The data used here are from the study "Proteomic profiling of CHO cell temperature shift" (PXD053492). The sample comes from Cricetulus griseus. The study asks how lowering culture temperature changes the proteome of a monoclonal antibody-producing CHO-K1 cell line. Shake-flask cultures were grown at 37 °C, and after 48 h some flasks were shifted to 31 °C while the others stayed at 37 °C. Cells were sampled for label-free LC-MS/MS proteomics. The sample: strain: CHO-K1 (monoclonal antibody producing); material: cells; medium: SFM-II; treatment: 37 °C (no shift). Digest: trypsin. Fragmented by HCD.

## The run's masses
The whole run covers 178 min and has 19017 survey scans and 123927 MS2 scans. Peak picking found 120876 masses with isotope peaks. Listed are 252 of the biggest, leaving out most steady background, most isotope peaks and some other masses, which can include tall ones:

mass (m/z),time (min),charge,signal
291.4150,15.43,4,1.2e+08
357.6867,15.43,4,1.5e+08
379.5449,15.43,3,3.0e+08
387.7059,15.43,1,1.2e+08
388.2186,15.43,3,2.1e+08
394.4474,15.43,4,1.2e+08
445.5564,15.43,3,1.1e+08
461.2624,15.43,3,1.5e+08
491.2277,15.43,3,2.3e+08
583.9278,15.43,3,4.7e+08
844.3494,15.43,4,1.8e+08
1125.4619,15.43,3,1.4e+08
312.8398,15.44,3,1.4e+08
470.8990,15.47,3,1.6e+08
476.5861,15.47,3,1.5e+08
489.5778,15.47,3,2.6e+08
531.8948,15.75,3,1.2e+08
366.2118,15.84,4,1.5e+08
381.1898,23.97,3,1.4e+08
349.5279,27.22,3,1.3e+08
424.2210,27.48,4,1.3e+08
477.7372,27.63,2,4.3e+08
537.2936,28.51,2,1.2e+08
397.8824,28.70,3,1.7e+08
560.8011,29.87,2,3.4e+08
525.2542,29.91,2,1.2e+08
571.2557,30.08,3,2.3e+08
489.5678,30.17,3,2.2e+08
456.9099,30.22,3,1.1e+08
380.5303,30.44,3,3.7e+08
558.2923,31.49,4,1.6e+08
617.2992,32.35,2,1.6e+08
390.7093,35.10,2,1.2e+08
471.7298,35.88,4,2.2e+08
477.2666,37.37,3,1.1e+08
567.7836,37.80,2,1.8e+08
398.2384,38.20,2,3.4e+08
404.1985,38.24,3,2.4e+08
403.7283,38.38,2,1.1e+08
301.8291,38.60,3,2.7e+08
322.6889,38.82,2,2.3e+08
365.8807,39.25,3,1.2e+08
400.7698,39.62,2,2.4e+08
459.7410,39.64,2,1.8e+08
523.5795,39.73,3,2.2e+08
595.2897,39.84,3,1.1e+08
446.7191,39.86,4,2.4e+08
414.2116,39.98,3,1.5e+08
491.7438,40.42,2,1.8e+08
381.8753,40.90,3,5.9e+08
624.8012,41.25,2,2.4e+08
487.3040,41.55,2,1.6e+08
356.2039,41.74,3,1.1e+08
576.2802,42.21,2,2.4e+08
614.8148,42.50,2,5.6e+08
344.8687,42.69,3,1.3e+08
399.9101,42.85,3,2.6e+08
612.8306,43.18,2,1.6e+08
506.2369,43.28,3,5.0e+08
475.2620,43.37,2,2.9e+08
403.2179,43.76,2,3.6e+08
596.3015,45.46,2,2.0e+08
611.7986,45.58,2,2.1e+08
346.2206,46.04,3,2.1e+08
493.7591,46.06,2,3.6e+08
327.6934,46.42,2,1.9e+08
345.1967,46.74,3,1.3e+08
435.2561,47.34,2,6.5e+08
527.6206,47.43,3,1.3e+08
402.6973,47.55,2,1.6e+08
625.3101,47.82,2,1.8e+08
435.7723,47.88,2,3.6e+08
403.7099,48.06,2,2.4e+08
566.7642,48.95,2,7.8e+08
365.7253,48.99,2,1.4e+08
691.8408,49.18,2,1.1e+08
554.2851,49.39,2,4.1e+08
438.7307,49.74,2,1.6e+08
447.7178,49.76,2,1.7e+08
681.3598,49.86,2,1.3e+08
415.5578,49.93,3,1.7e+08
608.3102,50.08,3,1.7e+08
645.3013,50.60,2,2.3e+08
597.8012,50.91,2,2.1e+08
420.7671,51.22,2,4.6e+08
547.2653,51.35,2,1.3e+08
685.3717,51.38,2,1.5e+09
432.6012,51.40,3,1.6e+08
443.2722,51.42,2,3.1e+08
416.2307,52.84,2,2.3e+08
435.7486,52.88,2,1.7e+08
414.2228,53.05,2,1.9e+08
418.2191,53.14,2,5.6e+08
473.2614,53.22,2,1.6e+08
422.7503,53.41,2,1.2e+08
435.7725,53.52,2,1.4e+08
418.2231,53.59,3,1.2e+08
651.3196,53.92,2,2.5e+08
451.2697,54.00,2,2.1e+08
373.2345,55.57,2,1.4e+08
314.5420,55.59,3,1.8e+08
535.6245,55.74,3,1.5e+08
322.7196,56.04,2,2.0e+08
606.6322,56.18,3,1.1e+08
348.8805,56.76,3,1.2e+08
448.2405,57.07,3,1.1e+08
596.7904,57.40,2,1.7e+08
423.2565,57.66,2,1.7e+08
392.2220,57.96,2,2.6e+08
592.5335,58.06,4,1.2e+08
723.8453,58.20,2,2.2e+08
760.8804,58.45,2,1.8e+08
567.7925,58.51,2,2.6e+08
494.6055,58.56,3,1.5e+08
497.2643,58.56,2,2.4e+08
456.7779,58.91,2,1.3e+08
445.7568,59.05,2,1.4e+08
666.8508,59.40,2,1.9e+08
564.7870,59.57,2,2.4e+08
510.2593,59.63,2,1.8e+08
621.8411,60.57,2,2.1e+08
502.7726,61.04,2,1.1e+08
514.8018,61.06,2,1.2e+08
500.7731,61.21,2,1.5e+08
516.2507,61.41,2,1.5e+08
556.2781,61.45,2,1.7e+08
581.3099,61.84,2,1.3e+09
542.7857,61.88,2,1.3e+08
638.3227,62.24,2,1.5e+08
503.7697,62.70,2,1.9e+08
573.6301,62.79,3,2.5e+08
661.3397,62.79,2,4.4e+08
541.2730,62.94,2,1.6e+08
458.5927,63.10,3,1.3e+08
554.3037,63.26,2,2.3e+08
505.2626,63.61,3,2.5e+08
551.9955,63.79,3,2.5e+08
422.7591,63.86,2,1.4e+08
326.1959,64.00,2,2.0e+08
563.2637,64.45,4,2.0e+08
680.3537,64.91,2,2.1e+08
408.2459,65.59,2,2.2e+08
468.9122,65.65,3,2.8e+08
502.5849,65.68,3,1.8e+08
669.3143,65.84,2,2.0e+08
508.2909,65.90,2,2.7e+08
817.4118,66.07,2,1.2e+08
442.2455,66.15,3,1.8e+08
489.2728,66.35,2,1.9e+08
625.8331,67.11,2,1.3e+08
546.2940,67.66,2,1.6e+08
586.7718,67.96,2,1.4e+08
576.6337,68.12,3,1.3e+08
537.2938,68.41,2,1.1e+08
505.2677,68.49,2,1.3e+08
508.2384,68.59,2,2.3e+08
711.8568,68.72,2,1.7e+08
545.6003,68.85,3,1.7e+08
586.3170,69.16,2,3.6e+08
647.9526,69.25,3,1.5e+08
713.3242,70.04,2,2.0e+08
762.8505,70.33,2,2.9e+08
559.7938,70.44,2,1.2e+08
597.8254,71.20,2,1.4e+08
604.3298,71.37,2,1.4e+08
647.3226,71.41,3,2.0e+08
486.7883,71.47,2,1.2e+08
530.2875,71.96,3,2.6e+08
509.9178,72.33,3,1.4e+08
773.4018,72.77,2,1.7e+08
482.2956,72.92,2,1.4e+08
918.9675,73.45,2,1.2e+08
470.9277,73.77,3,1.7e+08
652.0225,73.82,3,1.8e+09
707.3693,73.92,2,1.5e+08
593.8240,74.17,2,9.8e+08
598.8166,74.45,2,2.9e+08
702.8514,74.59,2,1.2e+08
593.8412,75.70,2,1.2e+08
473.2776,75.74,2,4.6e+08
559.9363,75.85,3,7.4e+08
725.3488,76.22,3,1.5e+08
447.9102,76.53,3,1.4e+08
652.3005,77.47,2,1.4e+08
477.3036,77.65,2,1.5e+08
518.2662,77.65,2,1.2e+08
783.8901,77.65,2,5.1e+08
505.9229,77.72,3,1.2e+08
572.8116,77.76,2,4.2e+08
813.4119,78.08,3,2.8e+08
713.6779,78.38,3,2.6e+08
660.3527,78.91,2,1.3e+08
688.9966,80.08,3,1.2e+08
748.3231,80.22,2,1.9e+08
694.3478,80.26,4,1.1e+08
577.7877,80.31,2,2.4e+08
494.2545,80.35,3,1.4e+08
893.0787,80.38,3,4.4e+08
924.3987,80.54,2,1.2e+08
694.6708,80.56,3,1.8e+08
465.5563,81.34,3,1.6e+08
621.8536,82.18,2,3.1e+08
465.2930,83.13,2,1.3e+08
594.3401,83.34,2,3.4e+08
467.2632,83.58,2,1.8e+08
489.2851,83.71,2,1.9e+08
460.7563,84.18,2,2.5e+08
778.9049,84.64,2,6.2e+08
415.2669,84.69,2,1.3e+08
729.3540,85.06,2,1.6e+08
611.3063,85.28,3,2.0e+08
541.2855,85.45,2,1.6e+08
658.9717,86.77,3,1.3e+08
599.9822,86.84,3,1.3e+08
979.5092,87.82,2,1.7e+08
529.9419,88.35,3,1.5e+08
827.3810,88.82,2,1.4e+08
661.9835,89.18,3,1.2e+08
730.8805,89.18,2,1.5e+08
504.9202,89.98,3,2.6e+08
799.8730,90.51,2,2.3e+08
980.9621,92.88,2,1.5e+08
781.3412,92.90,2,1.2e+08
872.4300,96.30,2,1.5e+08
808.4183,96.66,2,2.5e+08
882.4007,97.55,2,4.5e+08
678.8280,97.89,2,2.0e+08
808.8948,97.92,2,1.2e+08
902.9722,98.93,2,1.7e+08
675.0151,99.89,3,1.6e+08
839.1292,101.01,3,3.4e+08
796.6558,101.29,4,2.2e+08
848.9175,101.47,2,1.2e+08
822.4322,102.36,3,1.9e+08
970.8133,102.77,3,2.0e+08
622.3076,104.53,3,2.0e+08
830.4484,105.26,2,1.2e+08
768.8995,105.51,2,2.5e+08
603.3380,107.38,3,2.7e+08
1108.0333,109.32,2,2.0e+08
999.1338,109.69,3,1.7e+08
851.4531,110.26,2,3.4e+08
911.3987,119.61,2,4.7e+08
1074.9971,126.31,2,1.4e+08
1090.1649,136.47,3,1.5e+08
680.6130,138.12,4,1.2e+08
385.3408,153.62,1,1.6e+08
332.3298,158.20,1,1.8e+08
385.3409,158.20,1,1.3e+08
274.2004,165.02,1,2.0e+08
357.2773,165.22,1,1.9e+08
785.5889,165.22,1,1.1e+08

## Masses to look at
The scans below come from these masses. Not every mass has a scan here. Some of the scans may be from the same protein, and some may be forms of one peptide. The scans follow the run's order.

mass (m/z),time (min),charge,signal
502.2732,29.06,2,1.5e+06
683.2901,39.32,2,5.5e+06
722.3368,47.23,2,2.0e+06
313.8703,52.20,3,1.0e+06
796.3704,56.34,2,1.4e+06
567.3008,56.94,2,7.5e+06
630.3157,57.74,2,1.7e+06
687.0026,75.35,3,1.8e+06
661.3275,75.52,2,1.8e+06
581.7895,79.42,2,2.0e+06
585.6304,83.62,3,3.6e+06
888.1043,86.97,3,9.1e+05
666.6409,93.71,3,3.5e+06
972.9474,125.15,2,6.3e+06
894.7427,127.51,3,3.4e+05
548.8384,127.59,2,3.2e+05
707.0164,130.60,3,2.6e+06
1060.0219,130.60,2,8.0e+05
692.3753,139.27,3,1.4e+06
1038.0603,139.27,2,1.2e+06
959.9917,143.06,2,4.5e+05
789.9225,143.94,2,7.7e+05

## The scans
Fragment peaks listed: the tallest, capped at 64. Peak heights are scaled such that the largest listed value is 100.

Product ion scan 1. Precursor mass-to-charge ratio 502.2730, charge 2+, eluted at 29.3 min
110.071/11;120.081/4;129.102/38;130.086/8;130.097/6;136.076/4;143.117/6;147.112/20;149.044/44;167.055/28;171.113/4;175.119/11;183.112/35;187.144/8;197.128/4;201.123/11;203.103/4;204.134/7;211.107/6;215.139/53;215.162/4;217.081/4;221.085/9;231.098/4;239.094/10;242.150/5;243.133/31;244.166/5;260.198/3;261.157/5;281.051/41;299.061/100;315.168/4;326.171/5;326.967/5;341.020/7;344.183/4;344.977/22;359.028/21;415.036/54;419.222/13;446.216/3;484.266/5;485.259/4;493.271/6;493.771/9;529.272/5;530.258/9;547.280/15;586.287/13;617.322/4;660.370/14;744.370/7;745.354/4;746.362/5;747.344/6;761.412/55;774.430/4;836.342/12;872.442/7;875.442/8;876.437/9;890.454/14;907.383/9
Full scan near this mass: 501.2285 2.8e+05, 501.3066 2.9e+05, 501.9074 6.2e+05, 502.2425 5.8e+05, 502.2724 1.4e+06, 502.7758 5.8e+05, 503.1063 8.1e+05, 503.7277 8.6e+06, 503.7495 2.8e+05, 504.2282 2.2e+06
Peak labels: y1-H2O 129.102 | y1-NH3 130.086 | y1 147.112 | y2 204.134 | a2 215.139 | b2 243.133 | y3-NH3 315.168 | b3-H2O 326.171 | b3 344.183 | y4 419.222 | p-H2O++ 493.271 | p-NH3++ 493.771 | y5-H2O 529.272 | y5-NH3 530.258 | y5 547.280 | y6 660.370 | y7 761.412 | y8-H2O 872.442 | y8 890.454
Top candidate: LETLQSQGK (highly likely); else IETLQSNAK (less likely)
Protein: DnaJ homolog subfamily C member 10 (H671_6g15452, A0A061HZF8)

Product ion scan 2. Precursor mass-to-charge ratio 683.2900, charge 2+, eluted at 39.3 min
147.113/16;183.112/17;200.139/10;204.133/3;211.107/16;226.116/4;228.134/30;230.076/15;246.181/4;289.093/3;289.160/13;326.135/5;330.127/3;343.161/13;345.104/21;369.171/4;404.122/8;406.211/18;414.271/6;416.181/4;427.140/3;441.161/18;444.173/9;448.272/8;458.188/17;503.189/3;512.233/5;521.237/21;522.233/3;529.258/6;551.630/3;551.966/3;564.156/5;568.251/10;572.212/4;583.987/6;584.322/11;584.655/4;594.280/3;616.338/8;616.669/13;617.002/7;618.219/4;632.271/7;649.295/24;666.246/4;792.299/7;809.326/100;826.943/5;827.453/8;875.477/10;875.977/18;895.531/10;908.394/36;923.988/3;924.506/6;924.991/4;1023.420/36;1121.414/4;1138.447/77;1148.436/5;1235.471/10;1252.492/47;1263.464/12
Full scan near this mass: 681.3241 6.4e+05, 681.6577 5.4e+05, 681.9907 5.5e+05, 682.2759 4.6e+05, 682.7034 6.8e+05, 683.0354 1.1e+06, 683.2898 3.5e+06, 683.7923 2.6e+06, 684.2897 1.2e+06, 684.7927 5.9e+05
Peak labels: y1 147.113 | a2 200.139 | b2-NH3 211.107 | b2 228.134 | internal ND 230.076 | y2 246.181 | internal C[Carbamidomethyl]Q 289.093 | b3-NH3 326.135 | internal DDV 330.127 | b3 343.161 | internal NDD 345.104 | internal C[Carbamidomethyl]QD 404.122 | y3 406.211 | b4-NH3 441.161 | internal NDDV 444.173 | b4 458.188 | internal DVC[Carbamidomethyl]Q 503.189 | y4 521.237 | internal C[Carbamidomethyl]QDC[Carbamidomethyl] 564.156 | y5-NH3 632.271 | y5 649.295 | y6-NH3 792.299 | y6 809.326 | y7 908.394 | y8 1023.420 | y9-NH3 1121.414 | y9 1138.447 | y10-NH3 1235.471 | y10 1252.492
Top candidate: INDDVC[Carbamidomethyl]QDC[Carbamidomethyl]VK (almost certain)
Protein: Prosaposin (A0A8C2M060)

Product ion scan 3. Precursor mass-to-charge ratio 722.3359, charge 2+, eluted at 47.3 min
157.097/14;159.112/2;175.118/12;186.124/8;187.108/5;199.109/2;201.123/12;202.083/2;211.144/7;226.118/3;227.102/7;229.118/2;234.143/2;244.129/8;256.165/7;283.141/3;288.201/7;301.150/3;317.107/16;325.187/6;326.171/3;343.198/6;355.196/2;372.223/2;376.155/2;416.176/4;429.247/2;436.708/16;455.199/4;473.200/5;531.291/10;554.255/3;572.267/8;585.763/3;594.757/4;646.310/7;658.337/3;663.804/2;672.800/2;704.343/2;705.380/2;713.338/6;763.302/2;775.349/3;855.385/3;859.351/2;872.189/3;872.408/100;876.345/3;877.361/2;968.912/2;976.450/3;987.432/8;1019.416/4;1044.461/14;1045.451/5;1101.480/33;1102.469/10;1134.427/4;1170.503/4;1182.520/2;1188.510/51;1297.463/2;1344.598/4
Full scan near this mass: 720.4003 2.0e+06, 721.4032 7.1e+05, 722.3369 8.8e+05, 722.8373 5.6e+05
Peak labels: b2 157.097 | internal VS-CO 159.112 | y1 175.118 | internal VS 187.108 | internal PE-CO 199.109 | internal SGG 202.083 | internal GVS-H2O 226.118 | internal PE 227.102 | internal GVS 244.129 | b3 256.165 | y2 288.201 | internal GVSG 301.150 | internal SGGD 317.107 | b4-H2O 325.187 | b4 343.198 | y7++ 436.708 | y4 531.291 | b7-H2O 554.255 | b7 572.267 | y11-H2O++ 585.763 | y11++ 594.757 | y5 646.310 | y13-H2O++ 663.804 | y13++ 672.800 | p-H2O++ 713.338 | y6 775.349 | y7-NH3 855.385 | y7 872.408 | y8 987.432 | y9 1044.461 | y10 1101.480 | y11-H2O 1170.503 | y11 1188.510 | y13 1344.598
Top candidate: VGVSGGDPEDNEIR (almost certain)
Protein: alpha-1,2-Mannosidase (Man1a2, G3H910)

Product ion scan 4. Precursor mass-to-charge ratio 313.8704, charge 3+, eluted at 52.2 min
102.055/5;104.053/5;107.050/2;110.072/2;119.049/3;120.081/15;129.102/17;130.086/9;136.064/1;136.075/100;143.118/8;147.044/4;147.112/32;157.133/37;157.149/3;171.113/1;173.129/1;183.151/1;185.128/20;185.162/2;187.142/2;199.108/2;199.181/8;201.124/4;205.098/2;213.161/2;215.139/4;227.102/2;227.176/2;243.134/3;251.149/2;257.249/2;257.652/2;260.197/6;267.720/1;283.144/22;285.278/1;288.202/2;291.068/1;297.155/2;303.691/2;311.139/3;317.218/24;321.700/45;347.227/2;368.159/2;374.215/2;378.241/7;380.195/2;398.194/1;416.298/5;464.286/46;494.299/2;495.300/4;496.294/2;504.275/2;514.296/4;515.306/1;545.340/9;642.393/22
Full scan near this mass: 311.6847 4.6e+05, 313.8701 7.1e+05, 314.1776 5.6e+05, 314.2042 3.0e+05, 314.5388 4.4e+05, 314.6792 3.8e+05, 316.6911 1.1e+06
Peak labels: E immonium 102.055 | y1-H2O 129.102 | y1-NH3 130.086 | y1 147.112 | a2 157.133 | b2 185.128 | y5++ 321.700 | y6++ 378.241 | y3 416.298 | y4 545.340 | y5 642.393
Top candidate: ALLPELRK (highly likely)
Protein: DnaJ homolog subfamily C member 10 (H671_6g15452, A0A061HZF8)

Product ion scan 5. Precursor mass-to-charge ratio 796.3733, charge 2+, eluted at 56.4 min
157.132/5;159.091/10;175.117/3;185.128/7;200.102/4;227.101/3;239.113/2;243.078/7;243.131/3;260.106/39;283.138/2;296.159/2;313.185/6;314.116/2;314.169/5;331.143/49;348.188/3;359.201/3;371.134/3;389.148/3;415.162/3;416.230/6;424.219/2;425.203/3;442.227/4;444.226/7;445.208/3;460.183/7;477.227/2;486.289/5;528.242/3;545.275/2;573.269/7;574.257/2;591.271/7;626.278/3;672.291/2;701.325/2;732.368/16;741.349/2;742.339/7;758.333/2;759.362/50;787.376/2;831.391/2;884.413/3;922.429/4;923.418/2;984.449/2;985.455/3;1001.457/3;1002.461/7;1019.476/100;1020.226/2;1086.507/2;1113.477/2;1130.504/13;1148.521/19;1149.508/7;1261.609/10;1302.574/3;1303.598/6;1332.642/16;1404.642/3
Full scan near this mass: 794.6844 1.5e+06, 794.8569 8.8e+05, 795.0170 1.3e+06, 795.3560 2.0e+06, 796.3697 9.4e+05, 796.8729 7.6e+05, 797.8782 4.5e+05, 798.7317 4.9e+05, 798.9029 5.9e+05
Peak labels: internal AL-CO 157.132 | internal AL 185.128 | internal QA 200.102 | internal EP 227.101 | b2-NH3 243.078 | internal LE 243.131 | b2 260.106 | internal PAN 283.138 | internal ALE-H2O 296.159 | internal QAL 313.185 | b3-NH3 314.116 | internal ALE 314.169 | b3 331.143 | y3 348.188 | a4 416.230 | internal QALE 442.227 | b4 444.226 | y4 477.227 | a5 545.275 | b5 573.269 | y5 591.271 | y7-H2O 741.349 | y7-NH3 742.339 | y7 759.362 | y8 922.429 | b9-NH3 984.449 | b9-NH3 iso1 985.455 | y9 1019.476 | y10-H2O 1130.504 | y10 1148.521 | y11 1261.609 | y12 1332.642
Top candidate: MQALEPYPANENSK (almost certain)
Protein: mRNA cap guanine-N(7) methyltransferase (Rnmt, A0A8C2QPL7)

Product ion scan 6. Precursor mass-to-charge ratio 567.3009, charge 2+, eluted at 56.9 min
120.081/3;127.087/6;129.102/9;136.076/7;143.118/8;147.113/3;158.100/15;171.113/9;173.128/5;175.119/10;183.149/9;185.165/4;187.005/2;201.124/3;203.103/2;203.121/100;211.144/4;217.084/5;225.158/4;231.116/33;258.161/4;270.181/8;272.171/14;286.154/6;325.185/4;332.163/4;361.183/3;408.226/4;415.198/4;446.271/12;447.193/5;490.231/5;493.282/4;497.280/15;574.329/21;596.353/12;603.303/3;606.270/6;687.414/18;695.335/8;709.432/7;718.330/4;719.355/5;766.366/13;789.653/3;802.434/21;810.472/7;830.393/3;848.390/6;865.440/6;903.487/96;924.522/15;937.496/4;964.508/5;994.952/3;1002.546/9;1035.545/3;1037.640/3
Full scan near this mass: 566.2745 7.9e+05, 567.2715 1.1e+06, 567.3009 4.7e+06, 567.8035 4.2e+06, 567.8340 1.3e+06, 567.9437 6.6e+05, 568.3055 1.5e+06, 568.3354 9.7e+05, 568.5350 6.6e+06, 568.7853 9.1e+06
Peak labels: internal AV-CO 143.118 | internal AV 171.113 | internal VT-CO 173.128 | y1 175.119 | internal VT 201.124 | a2 203.121 | internal TD 217.084 | b2 231.116 | b3 332.163 | y4 446.271 | b4 447.193 | y5 574.329 | y6 687.414 | y7 802.434 | y8 903.487
Top candidate: MVTDIQTAVR (almost certain)
Protein: Prosaposin (A0A8C2M060)

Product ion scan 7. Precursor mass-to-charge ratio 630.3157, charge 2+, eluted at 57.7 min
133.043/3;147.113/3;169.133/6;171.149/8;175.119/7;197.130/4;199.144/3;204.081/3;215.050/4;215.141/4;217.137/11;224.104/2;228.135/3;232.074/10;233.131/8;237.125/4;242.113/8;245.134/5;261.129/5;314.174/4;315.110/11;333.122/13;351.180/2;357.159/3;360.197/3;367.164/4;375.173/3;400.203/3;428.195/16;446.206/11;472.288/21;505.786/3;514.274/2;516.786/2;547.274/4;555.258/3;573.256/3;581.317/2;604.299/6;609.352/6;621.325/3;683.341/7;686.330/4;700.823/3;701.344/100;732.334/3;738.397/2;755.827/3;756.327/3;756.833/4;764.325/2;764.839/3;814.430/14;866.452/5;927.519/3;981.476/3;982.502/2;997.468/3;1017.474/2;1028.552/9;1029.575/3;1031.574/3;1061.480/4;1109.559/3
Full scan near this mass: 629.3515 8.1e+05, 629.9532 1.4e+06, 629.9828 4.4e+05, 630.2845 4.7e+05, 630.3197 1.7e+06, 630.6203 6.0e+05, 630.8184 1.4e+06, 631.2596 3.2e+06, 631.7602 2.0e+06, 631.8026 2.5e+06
Peak labels: C(cam) immonium 133.043 | y1 147.113 | internal TL-H2O 197.130 | a2 204.081 | internal TL 215.141 | b2 232.074 | b3-H2O 315.110 | b3 333.122 | y7++ 351.180 | internal PGPD 367.164 | b4-H2O 428.195 | b4 446.206 | y10-H2O++ 505.786 | y5 547.274 | y6 604.299 | p-H2O++ 621.325 | y7-H2O 683.341 | y7 701.344 | y8 814.430 | y9 927.519 | y10 1028.552
Top candidate: AC[Carbamidomethyl]TLIPGPDSTK (almost certain)
Protein: Prosaposin (A0A8C2M060)

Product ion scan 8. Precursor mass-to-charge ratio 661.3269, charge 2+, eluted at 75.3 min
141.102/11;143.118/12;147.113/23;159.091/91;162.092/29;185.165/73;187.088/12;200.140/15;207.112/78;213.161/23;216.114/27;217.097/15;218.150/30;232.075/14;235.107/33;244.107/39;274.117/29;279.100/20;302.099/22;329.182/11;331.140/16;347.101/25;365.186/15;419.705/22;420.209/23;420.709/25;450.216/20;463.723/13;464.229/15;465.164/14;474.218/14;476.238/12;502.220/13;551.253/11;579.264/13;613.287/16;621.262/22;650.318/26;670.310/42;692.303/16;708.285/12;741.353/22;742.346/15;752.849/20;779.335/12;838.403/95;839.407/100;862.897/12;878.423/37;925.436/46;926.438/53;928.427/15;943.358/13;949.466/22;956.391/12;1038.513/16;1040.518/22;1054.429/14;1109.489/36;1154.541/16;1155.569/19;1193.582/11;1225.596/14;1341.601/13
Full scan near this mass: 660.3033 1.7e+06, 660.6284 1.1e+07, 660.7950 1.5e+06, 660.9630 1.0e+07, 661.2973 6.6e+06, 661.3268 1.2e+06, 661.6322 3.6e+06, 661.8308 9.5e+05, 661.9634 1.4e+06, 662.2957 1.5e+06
Peak labels: y1 147.113 | a2 185.165 | b2 213.161 | y3 365.186 | y6 650.318 | y8 878.423 | y9 949.466 | y10 1109.489
Top candidate: LVC[Carbamidomethyl]ADIADVSMK (almost certain)
Protein: mRNA cap guanine-N(7) methyltransferase (Rnmt, A0A8C2QPL7)
Apparently also in the isolation window: FSGWYDADLSPAGHEEAK [z=3] - y2 218.150 | b2 235.107 | y4 476.238 | y7 741.353 | y8 838.403 | y9 925.436

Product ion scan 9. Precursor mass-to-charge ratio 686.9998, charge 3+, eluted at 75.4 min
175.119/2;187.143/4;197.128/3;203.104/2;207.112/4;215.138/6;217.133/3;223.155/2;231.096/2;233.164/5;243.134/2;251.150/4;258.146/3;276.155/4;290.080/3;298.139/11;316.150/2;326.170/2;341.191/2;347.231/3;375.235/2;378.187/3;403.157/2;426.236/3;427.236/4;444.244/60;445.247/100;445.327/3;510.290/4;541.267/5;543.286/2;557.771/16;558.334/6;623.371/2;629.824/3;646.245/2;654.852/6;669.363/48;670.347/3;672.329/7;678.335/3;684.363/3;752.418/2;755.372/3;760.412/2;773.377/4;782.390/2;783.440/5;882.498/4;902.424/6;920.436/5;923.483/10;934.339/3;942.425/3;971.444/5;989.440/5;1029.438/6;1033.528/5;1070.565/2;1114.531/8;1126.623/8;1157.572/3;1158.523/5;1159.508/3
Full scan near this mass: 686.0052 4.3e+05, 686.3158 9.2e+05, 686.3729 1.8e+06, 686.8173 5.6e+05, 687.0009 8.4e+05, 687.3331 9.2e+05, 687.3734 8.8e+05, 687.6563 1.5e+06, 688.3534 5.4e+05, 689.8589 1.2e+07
Peak labels: y3 347.231 | b7-H2O++ 378.187 | y4 510.290 | b5 543.286 | y5 623.371 | b6 672.329 | y6 752.418 | b7-H2O 755.372 | b7 773.377 | b8 902.424 | y8 923.483 | b9-H2O 971.444 | b9 989.440 | y9 1070.565 | y10 1157.572
Top candidate: RLDASETESFGNEIYTVK (highly likely)
Protein: mRNA cap guanine-N(7) methyltransferase (Rnmt, A0A8C2QPL7)
Apparently also in the isolation window: C[Carbamidomethyl]ELENC[Carbamidomethyl]QPFVVETLHGK [z=3] - b2 290.080 | y3 341.191 | b5 646.245 | y6 684.363 | y8 882.498 | b7 934.339 | y10 1126.623

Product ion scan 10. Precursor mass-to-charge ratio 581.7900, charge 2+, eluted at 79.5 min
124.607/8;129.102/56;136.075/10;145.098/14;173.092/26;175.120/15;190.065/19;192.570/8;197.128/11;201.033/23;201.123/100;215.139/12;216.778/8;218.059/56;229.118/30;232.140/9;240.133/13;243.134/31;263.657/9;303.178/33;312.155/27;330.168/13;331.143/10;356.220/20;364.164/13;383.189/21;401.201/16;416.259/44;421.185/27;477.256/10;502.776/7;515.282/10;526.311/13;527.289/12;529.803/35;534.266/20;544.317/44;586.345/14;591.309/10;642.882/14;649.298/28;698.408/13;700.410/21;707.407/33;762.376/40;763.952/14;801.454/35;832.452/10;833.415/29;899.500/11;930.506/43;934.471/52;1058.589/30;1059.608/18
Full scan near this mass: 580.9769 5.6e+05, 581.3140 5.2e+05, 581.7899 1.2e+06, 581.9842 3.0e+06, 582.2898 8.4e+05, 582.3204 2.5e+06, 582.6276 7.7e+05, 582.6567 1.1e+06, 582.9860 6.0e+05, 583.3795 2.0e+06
Peak labels: y1-H2O 129.102 | a2 201.123 | b2 229.118 | b3-H2O 312.155 | b3 330.168 | internal LGC[Carbamidomethyl] 331.143 | y3 364.164 | b4-H2O 383.189 | b4 401.201 | y4 421.185 | y10-H2O++ 515.282 | y5 534.266 | y6 649.298 | y7 762.376 | y8 833.415 | y9 934.471
Top candidate: DITALDLGC[Carbamidomethyl]GK (almost certain)
Protein: mRNA cap guanine-N(7) methyltransferase (Rnmt, A0A8C2QPL7)

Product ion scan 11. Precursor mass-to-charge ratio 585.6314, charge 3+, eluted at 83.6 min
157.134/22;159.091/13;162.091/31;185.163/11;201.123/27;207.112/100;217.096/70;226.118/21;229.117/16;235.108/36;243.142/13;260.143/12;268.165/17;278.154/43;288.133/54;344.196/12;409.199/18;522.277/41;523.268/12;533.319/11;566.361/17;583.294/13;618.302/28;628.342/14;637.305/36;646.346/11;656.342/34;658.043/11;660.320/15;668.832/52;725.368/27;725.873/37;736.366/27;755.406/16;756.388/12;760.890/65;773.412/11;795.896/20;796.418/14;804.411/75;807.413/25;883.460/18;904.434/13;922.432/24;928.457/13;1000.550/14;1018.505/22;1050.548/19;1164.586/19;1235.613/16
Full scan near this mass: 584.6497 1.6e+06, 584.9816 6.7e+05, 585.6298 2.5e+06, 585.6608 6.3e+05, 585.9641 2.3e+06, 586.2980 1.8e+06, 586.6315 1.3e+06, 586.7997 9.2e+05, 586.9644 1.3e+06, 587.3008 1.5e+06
Peak labels: internal DL-CO 201.123 | a2 207.112 | b2-H2O 217.096 | internal DL 229.117 | b2 235.108 | y2-H2O 260.143 | y2 278.154 | b3-H2O 288.133 | y3 409.199 | y4 522.277 | y11++ 618.302 | y5 637.305 | y12-NH3++ 660.320 | y12++ 668.832 | y13++ 725.368 | y13++ iso1 725.873 | y6 736.366 | y14++ 760.890 | b15-H2O++ 795.896 | y15++ 804.411 | y7 807.413 | y8-H2O 904.434 | y8 922.432 | y9 1050.548 | y10 1164.586 | y11 1235.613
Top candidate: FSALTANKDAVDLMMK (almost certain)
Protein: Prosaposin (A0A8C2M060)

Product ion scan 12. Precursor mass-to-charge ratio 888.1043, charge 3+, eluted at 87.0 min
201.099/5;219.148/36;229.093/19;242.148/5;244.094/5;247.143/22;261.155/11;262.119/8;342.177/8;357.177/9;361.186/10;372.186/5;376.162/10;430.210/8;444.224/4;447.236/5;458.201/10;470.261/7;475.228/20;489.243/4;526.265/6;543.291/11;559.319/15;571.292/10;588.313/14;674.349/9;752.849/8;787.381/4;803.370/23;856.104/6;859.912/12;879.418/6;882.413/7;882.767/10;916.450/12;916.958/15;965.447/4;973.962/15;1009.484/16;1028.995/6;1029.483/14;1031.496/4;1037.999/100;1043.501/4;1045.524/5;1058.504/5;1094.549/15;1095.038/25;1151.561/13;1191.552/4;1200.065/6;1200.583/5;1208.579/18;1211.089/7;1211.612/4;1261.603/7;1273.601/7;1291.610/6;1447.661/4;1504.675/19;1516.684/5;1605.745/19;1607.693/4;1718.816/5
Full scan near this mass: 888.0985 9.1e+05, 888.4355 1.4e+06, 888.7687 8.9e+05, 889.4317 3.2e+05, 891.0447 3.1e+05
Peak labels: internal NN-CO 201.099 | a2 219.148 | internal NN 229.093 | internal LQ 242.148 | internal EN 244.094 | b2 247.143 | y2 261.155 | internal FN 262.119 | internal NNI 342.177 | internal IGAD 357.177 | b3 361.186 | y3-NH3 372.186 | internal FNN 376.162 | a4 447.236 | b4-NH3 458.201 | b4 475.228 | internal FNNI 489.243 | y5 559.319 | b5-NH3 571.292 | b5 588.313 | y6 674.349 | y14++ 752.849 | y15++ 803.370 | y16++ 859.912 | y17++ 916.450 | y17++ iso1 916.958 | y18-NH3++ 965.447 | y18++ 973.962 | y19++ 1009.484 | y20-H2O++ 1028.995 | y20-NH3++ 1029.483 | y20++ 1037.999 | y9 1045.524 | y22++ 1151.561 | y23-NH3++ 1200.065 | y23++ 1208.579 | y11 1261.603 | y24-NH3++ 1273.601 | y13 1447.661 | y14 1504.675 | y15 1605.745 | y16 1718.816
Top candidate: VFNNIGADLLTGGESENKEDGLQNK (almost certain)
Protein: SCY1-like protein 2 isoform X2 (LOC103160199, A0A9J7J7E3)

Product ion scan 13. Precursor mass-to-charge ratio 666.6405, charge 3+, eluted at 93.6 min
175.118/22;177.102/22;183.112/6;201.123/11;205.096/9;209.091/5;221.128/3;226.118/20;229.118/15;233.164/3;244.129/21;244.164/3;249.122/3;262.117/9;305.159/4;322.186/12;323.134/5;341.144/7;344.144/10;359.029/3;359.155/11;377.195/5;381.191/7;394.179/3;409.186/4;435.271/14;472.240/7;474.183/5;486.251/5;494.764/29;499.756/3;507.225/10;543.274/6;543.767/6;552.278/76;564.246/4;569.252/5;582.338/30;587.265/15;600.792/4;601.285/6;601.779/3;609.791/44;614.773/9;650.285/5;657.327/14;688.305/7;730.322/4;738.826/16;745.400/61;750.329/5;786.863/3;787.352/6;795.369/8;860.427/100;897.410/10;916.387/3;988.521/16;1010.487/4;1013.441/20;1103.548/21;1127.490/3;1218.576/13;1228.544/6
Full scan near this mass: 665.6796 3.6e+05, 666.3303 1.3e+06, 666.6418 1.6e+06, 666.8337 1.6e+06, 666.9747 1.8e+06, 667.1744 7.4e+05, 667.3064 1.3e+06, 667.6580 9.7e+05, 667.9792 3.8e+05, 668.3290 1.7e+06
Peak labels: y1 175.118 | a2 177.102 | b2 205.096 | b3 262.117 | internal NPE-H2O 323.134 | internal NPE 341.144 | y3 377.195 | a4 381.191 | y7++ 394.179 | b4 409.186 | y9++ 507.225 | y10++ 564.246 | y11++ 614.773 | y6 650.285 | y12++ 688.305 | y13-NH3++ 730.322 | y13++ 738.826 | y14-NH3++ 786.863 | y7 787.352 | y14++ 795.369 | y16++ 897.410 | y8 916.387 | y9 1013.441 | y10 1127.490 | y11 1228.544
Top candidate: GFGFITFTNPEHASDAMR (almost certain)
Protein: RNA-binding protein 3 (Rbm3, D5FGC9)

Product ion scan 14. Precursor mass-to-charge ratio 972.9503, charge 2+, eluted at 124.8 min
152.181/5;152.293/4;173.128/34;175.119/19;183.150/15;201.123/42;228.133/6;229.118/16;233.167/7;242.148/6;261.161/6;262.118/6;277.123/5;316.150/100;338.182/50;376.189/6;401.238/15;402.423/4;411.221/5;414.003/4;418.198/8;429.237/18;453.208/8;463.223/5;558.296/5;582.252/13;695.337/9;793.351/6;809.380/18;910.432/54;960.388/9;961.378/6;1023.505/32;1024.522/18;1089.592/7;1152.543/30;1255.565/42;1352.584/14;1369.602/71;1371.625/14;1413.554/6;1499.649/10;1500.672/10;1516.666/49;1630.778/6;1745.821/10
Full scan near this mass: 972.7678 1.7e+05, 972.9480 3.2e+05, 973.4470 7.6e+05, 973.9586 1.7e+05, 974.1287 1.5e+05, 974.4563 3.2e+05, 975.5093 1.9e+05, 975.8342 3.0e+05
Peak labels: a2 173.128 | y1 175.119 | b2 201.123 | internal NL 228.133 | internal LD 229.118 | internal LF-CO 233.167 | internal LF 261.161 | internal FN 262.118 | b3 316.150 | y2 338.182 | internal DLF 376.189 | a4 401.238 | b4-H2O 411.221 | b4 429.237 | y3 453.208 | b5-H2O 558.296 | y4 582.252 | y5 695.337 | b7 793.351 | y6 809.380 | y7 910.432 | y8 1023.505 | y9 1152.543 | y10 1255.565 | y11-NH3 1352.584 | y11 1369.602 | y12-NH3 1499.649 | y12 1516.666
Top candidate: SLDLFNCEITNLEDYR (almost certain)
Protein: Acidic leucine-rich nuclear phosphoprotein 32 family member (Anp32e, A0A8C2MEU4)

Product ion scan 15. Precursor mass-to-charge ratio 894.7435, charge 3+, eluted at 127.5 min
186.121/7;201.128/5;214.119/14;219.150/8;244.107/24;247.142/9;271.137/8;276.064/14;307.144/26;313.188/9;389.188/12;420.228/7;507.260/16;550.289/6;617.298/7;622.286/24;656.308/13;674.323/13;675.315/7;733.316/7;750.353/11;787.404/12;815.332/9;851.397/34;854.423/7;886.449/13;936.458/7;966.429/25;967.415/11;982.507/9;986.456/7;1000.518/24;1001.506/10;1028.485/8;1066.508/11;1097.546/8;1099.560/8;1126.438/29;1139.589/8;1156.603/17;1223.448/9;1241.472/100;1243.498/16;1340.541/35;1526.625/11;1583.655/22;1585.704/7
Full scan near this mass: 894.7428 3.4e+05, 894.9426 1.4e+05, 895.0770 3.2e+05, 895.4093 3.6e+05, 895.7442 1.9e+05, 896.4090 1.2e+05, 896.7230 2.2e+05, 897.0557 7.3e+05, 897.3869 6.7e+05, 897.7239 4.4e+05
Peak labels: internal VN 214.119 | internal GW 244.107 | internal DC[Carbamidomethyl] 276.064 | y2 307.144 | internal VNV 313.188 | b4 389.188 | y3 420.228 | y4 507.260 | b6 617.298 | y5 622.286 | b7-H2O 656.308 | b7 674.323 | y6-NH3 733.316 | y6 750.353 | b8 787.404 | y7 851.397 | y8 966.429 | b10-H2O 982.507 | b10 1000.518 | y9 1126.438 | b12-NH3 1139.589 | b12 1156.603 | y10-H2O 1223.448 | y10 1241.472 | y11 1340.541 | y12 1526.625 | y13 1583.655
Top candidate: LSGMLDGLVNVGWVDC[Carbamidomethyl]DTQDSLC[Carbamidomethyl]K (almost certain)
Protein: DnaJ homolog subfamily C member 10 (H671_6g15452, A0A061HZF8)

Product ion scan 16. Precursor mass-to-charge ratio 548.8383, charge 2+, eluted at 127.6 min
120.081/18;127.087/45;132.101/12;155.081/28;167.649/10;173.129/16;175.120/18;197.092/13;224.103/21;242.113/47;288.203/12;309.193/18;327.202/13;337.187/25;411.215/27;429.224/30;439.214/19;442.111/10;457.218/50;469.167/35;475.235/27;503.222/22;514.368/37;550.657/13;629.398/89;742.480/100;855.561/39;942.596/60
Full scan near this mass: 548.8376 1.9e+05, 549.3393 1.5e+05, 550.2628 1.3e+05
Peak labels: a2 127.087 | b2 155.081 | y1 175.120 | b3-H2O 224.103 | b3 242.113 | y2 288.203 | b4-H2O 337.187 | y4 514.368 | y5 629.398 | y6 742.480 | y7 855.561 | y8 942.596
Top candidate: GPSLLDILLR (almost certain)
Protein: Prosaposin (A0A8C2M060)

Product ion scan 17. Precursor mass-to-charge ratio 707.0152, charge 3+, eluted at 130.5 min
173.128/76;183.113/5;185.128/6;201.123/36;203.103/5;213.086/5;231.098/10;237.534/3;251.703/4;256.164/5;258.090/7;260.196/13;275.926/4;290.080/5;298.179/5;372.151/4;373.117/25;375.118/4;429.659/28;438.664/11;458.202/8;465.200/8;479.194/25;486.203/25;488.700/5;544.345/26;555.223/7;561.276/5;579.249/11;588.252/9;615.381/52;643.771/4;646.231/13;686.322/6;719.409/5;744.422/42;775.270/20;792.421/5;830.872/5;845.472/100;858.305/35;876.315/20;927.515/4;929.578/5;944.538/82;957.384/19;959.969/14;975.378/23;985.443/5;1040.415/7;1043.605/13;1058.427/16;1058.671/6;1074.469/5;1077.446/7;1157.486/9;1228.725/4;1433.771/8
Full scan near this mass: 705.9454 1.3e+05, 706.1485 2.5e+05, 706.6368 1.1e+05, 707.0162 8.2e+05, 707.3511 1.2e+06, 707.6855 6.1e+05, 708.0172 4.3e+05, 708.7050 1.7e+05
Peak labels: a2 173.128 | b2-H2O 183.113 | b2 201.123 | internal ET-CO 203.103 | internal ET-H2O 213.086 | internal ET 231.098 | internal PC[Carbamidomethyl] 258.090 | y2 260.196 | internal C[Carbamidomethyl]E 290.080 | b3 298.179 | internal EAGN 372.151 | internal PC[Carbamidomethyl]D 373.117 | b4 458.202 | internal LPC[Carbamidomethyl]D 486.203 | y5 544.345 | b5-H2O 555.223 | y6 615.381 | internal PC[Carbamidomethyl]DIC[Carbamidomethyl] 646.231 | b6 686.322 | y7 744.422 | internal PC[Carbamidomethyl]DIC[Carbamidomethyl]E 775.270 | y8 845.472 | y9-NH3 927.515 | y9 944.538 | b8-H2O 957.384 | y17++ 959.969 | b8 975.378 | y10 1043.605 | b9-H2O 1058.427 | b10-H2O 1157.486
Top candidate: SLPC[Carbamidomethyl]DIC[Carbamidomethyl]ETVVTEAGNLLK (almost certain)
Protein: Prosaposin (A0A8C2M060)

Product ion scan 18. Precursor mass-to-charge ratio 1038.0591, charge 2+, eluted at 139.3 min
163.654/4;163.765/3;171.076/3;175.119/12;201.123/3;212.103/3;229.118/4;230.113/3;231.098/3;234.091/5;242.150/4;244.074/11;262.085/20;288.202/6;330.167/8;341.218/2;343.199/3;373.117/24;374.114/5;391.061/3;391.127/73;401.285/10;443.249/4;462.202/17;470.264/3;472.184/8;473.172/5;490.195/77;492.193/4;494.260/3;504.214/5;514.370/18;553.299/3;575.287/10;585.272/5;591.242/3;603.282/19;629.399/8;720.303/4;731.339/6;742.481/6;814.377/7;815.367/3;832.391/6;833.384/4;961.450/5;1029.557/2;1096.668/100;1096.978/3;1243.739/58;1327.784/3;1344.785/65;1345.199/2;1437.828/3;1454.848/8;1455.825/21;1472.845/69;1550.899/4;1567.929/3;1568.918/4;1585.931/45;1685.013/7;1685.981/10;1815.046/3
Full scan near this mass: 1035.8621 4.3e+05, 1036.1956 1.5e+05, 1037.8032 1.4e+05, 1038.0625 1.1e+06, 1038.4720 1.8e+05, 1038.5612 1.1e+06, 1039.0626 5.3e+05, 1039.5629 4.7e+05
Relative to scan 16, the neutral mass is about 978.44 Da heavier. The peaks in common include that scan's y1, y2, y4, y5 and y6.
Peak labels: y1 175.119 | internal SL 201.123 | internal QT-H2O 212.103 | internal EV 229.118 | internal QT 230.113 | internal TE 231.098 | a2 234.091 | internal IQ 242.150 | b2-H2O 244.074 | b2 262.085 | y2 288.202 | internal TEV 330.167 | internal VIQ 341.218 | internal IQT 343.199 | b3-H2O 373.117 | b3 391.127 | y3 401.285 | internal TEVI 443.249 | a4 462.202 | b4-H2O 472.184 | b4 490.195 | y4 514.370 | a5 575.287 | b5-H2O 585.272 | b5 603.282 | y5 629.399 | b6 731.339 | y6 742.481 | b7-H2O 814.377 | b7 832.391 | b8-H2O 961.450 | p-NH3++ 1029.557 | y10 1096.668 | y11 1243.739 | y12 1344.785 | y13-NH3 1455.825 | y13 1472.845 | y14-H2O 1567.929 | y14 1585.931
Top candidate: C[Carbamidomethyl]TEVIQTFGPSLLDILLR (almost certain)
Protein: Prosaposin (A0A8C2M060)

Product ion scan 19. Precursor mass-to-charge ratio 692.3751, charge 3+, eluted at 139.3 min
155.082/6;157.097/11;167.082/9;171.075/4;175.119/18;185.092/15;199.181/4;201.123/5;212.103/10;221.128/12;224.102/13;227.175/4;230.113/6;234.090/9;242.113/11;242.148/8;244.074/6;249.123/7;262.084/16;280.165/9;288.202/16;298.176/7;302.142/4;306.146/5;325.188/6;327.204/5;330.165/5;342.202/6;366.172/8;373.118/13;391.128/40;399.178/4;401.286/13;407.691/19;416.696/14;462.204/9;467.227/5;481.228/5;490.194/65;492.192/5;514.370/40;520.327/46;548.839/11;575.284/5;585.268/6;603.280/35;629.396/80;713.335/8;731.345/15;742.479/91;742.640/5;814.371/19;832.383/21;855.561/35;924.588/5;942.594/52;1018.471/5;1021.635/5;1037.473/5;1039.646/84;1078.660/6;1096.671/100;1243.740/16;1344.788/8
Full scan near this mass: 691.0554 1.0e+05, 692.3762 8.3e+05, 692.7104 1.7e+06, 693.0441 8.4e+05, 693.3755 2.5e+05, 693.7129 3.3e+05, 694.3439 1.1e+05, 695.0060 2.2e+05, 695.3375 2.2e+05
The same neutral mass as scan 18, at another charge and at about the same time. Recurring here: that scan's y2, y3, y4, y5, y6, y10, y11 and y12.
Peak labels: internal GP 155.082 | internal PS-CO 157.097 | internal PS-H2O 167.082 | y1 175.119 | internal PS 185.092 | internal LL-CO 199.181 | internal SL 201.123 | internal QT-H2O 212.103 | internal TF-CO 221.128 | internal GPS-H2O 224.102 | internal LL 227.175 | internal QT 230.113 | a2 234.090 | internal GPS 242.113 | internal IQ 242.148 | b2-H2O 244.074 | internal TF 249.123 | b2 262.084 | internal PSL-H2O 280.165 | y2 288.202 | internal PSL 298.176 | internal TFG 306.146 | internal TEV 330.165 | internal EVI 342.202 | b3-H2O 373.118 | b3 391.128 | y3 401.286 | a4 462.204 | b4 490.194 | y4 514.370 | y9++ 520.327 | y10++ 548.839 | a5 575.284 | b5-H2O 585.268 | b5 603.280 | y5 629.396 | b6 731.345 | y6 742.479 | b7-H2O 814.371 | b7 832.383 | y7 855.561 | y8-H2O 924.588 | y8 942.594 | b9-H2O 1018.471 | y9-H2O 1021.635 | y9 1039.646 | y10-H2O 1078.660 | y10 1096.671 | y11 1243.740 | y12 1344.788
Top candidate: C[Carbamidomethyl]TEVIQTFGPSLLDILLR (almost certain)
Protein: Prosaposin (A0A8C2M060)

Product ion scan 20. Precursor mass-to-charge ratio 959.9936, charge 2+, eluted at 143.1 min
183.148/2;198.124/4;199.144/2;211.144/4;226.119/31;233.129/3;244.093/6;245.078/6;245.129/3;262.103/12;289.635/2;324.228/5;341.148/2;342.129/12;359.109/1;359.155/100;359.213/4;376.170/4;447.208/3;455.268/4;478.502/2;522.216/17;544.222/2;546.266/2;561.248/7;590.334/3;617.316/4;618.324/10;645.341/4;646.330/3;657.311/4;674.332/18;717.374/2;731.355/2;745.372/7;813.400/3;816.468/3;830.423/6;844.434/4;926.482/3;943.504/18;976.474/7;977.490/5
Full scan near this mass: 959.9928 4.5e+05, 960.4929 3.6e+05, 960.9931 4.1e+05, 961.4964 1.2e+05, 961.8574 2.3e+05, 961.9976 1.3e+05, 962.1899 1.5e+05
Peak labels: internal IP-CO 183.148 | internal PQ-CO 198.124 | b2 199.144 | internal IP 211.144 | internal PQ 226.119 | y2-H2O 244.093 | y2-NH3 245.078 | internal PF 245.129 | y2 262.103 | internal IPL 324.228 | y3-H2O 341.148 | y3-NH3 342.129 | y3 359.155 | internal PFM 376.170 | internal APFM 447.208 | internal PLLM 455.268 | y4 522.216 | internal PFMAN 561.248 | b6 645.341 | internal PFMANI 674.332 | b8-NH3 813.400 | b8 830.423 | b9-NH3 926.482 | b9 943.504 | y8 976.474
Top candidate: VVAPFMANIPLLMYPQD (highly likely)
Protein: Prosaposin (A0A8C2M060)

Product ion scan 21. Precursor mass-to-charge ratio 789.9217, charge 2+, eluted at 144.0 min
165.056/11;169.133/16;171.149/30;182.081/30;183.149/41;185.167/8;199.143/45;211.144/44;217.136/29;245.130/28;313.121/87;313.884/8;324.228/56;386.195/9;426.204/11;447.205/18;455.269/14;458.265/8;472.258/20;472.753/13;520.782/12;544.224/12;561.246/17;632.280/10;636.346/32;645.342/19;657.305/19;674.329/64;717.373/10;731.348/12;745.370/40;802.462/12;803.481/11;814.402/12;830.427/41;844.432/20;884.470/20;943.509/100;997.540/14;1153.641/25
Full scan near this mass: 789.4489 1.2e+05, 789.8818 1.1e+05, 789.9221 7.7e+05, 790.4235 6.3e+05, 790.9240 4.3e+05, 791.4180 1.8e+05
Relative to scan 20, this peptide measures about 340.14 Da lighter. The peaks in common include that scan's b2, b6, b8 and b9. Moved by the same mass: scan 20's y8 to 636.346 (y5 here).
Peak labels: a2 171.149 | y1 182.081 | internal IP-CO 183.149 | b2 199.143 | internal IP 211.144 | internal PF 245.130 | y2 313.121 | internal IPL 324.228 | y3 426.204 | internal APFM 447.205 | internal PLLM 455.269 | internal PFMAN 561.246 | y5 636.346 | b6 645.342 | internal PFMANI 674.329 | b8 830.427 | b9 943.509 | b11 1153.641
Top candidate: VVAPFMANIPLLMY (almost certain)
Protein: Prosaposin (A0A8C2M060)

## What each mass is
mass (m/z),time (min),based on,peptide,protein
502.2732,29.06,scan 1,LETLQSQGK,DnaJ homolog subfamily C member 10 (A0A061HZF8)
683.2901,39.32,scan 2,INDDVC[Carbamidomethyl]QDC[Carbamidomethyl]VK,Prosaposin (A0A8C2M060)
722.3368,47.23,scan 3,VGVSGGDPEDNEIR,Man1a2
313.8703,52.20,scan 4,ALLPELRK,DnaJ homolog subfamily C member 10 (A0A061HZF8)
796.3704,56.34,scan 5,MQALEPYPANENSK,Rnmt
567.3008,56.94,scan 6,MVTDIQTAVR,Prosaposin (A0A8C2M060)
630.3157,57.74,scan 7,AC[Carbamidomethyl]TLIPGPDSTK,Prosaposin (A0A8C2M060)
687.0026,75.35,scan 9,RLDASETESFGNEIYTVK,Rnmt
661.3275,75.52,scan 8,LVC[Carbamidomethyl]ADIADVSMK,Rnmt
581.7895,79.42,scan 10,DITALDLGC[Carbamidomethyl]GK,Rnmt
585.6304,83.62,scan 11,FSALTANKDAVDLMMK,Prosaposin (A0A8C2M060)
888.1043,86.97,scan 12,VFNNIGADLLTGGESENKEDGLQNK,SCY1-like protein 2 isoform X2 (A0A9J7J7E3)
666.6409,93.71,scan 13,GFGFITFTNPEHASDAMR,Rbm3
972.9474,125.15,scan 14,SLDLFNCEITNLEDYR,Anp32e
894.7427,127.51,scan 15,LSGMLDGLVNVGWVDC[Carbamidomethyl]DTQDSLC[Carbamidomethyl]K,DnaJ homolog subfamily C member 10 (A0A061HZF8)
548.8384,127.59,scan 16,GPSLLDILLR,Prosaposin (A0A8C2M060)
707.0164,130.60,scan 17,SLPC[Carbamidomethyl]DIC[Carbamidomethyl]ETVVTEAGNLLK,Prosaposin (A0A8C2M060)
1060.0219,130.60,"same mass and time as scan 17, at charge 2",SLPC[Carbamidomethyl]DIC[Carbamidomethyl]ETVVTEAGNLLK,Prosaposin (A0A8C2M060)
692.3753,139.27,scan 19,C[Carbamidomethyl]TEVIQTFGPSLLDILLR,Prosaposin (A0A8C2M060)
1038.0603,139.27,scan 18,C[Carbamidomethyl]TEVIQTFGPSLLDILLR,Prosaposin (A0A8C2M060)
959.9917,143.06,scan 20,VVAPFMANIPLLMYPQD,Prosaposin (A0A8C2M060)
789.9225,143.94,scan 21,VVAPFMANIPLLMY,Prosaposin (A0A8C2M060)

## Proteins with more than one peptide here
- Scans 1, 4 and 15: 3 peptides of DnaJ homolog subfamily C member 10 (H671_6g15452, A0A061HZF8). These scans cover residues 279-302, 485-492 and 779-787 of its 838 residues.
- Scans 2, 6, 7, 11, 16, 17, 18, 19, 20 and 21: 9 peptides of Prosaposin (A0A8C2M060). These scans cover residues 60-78, 167-183, 193-213, 310-325 and 330-359 of its 518 residues.
- Scans 5, 8, 9 and 10: 4 peptides of mRNA cap guanine-N(7) methyltransferase (Rnmt, A0A8C2QPL7). These scans cover residues 180-190, 205-216, 309-326 and 397-410 of its 458 residues.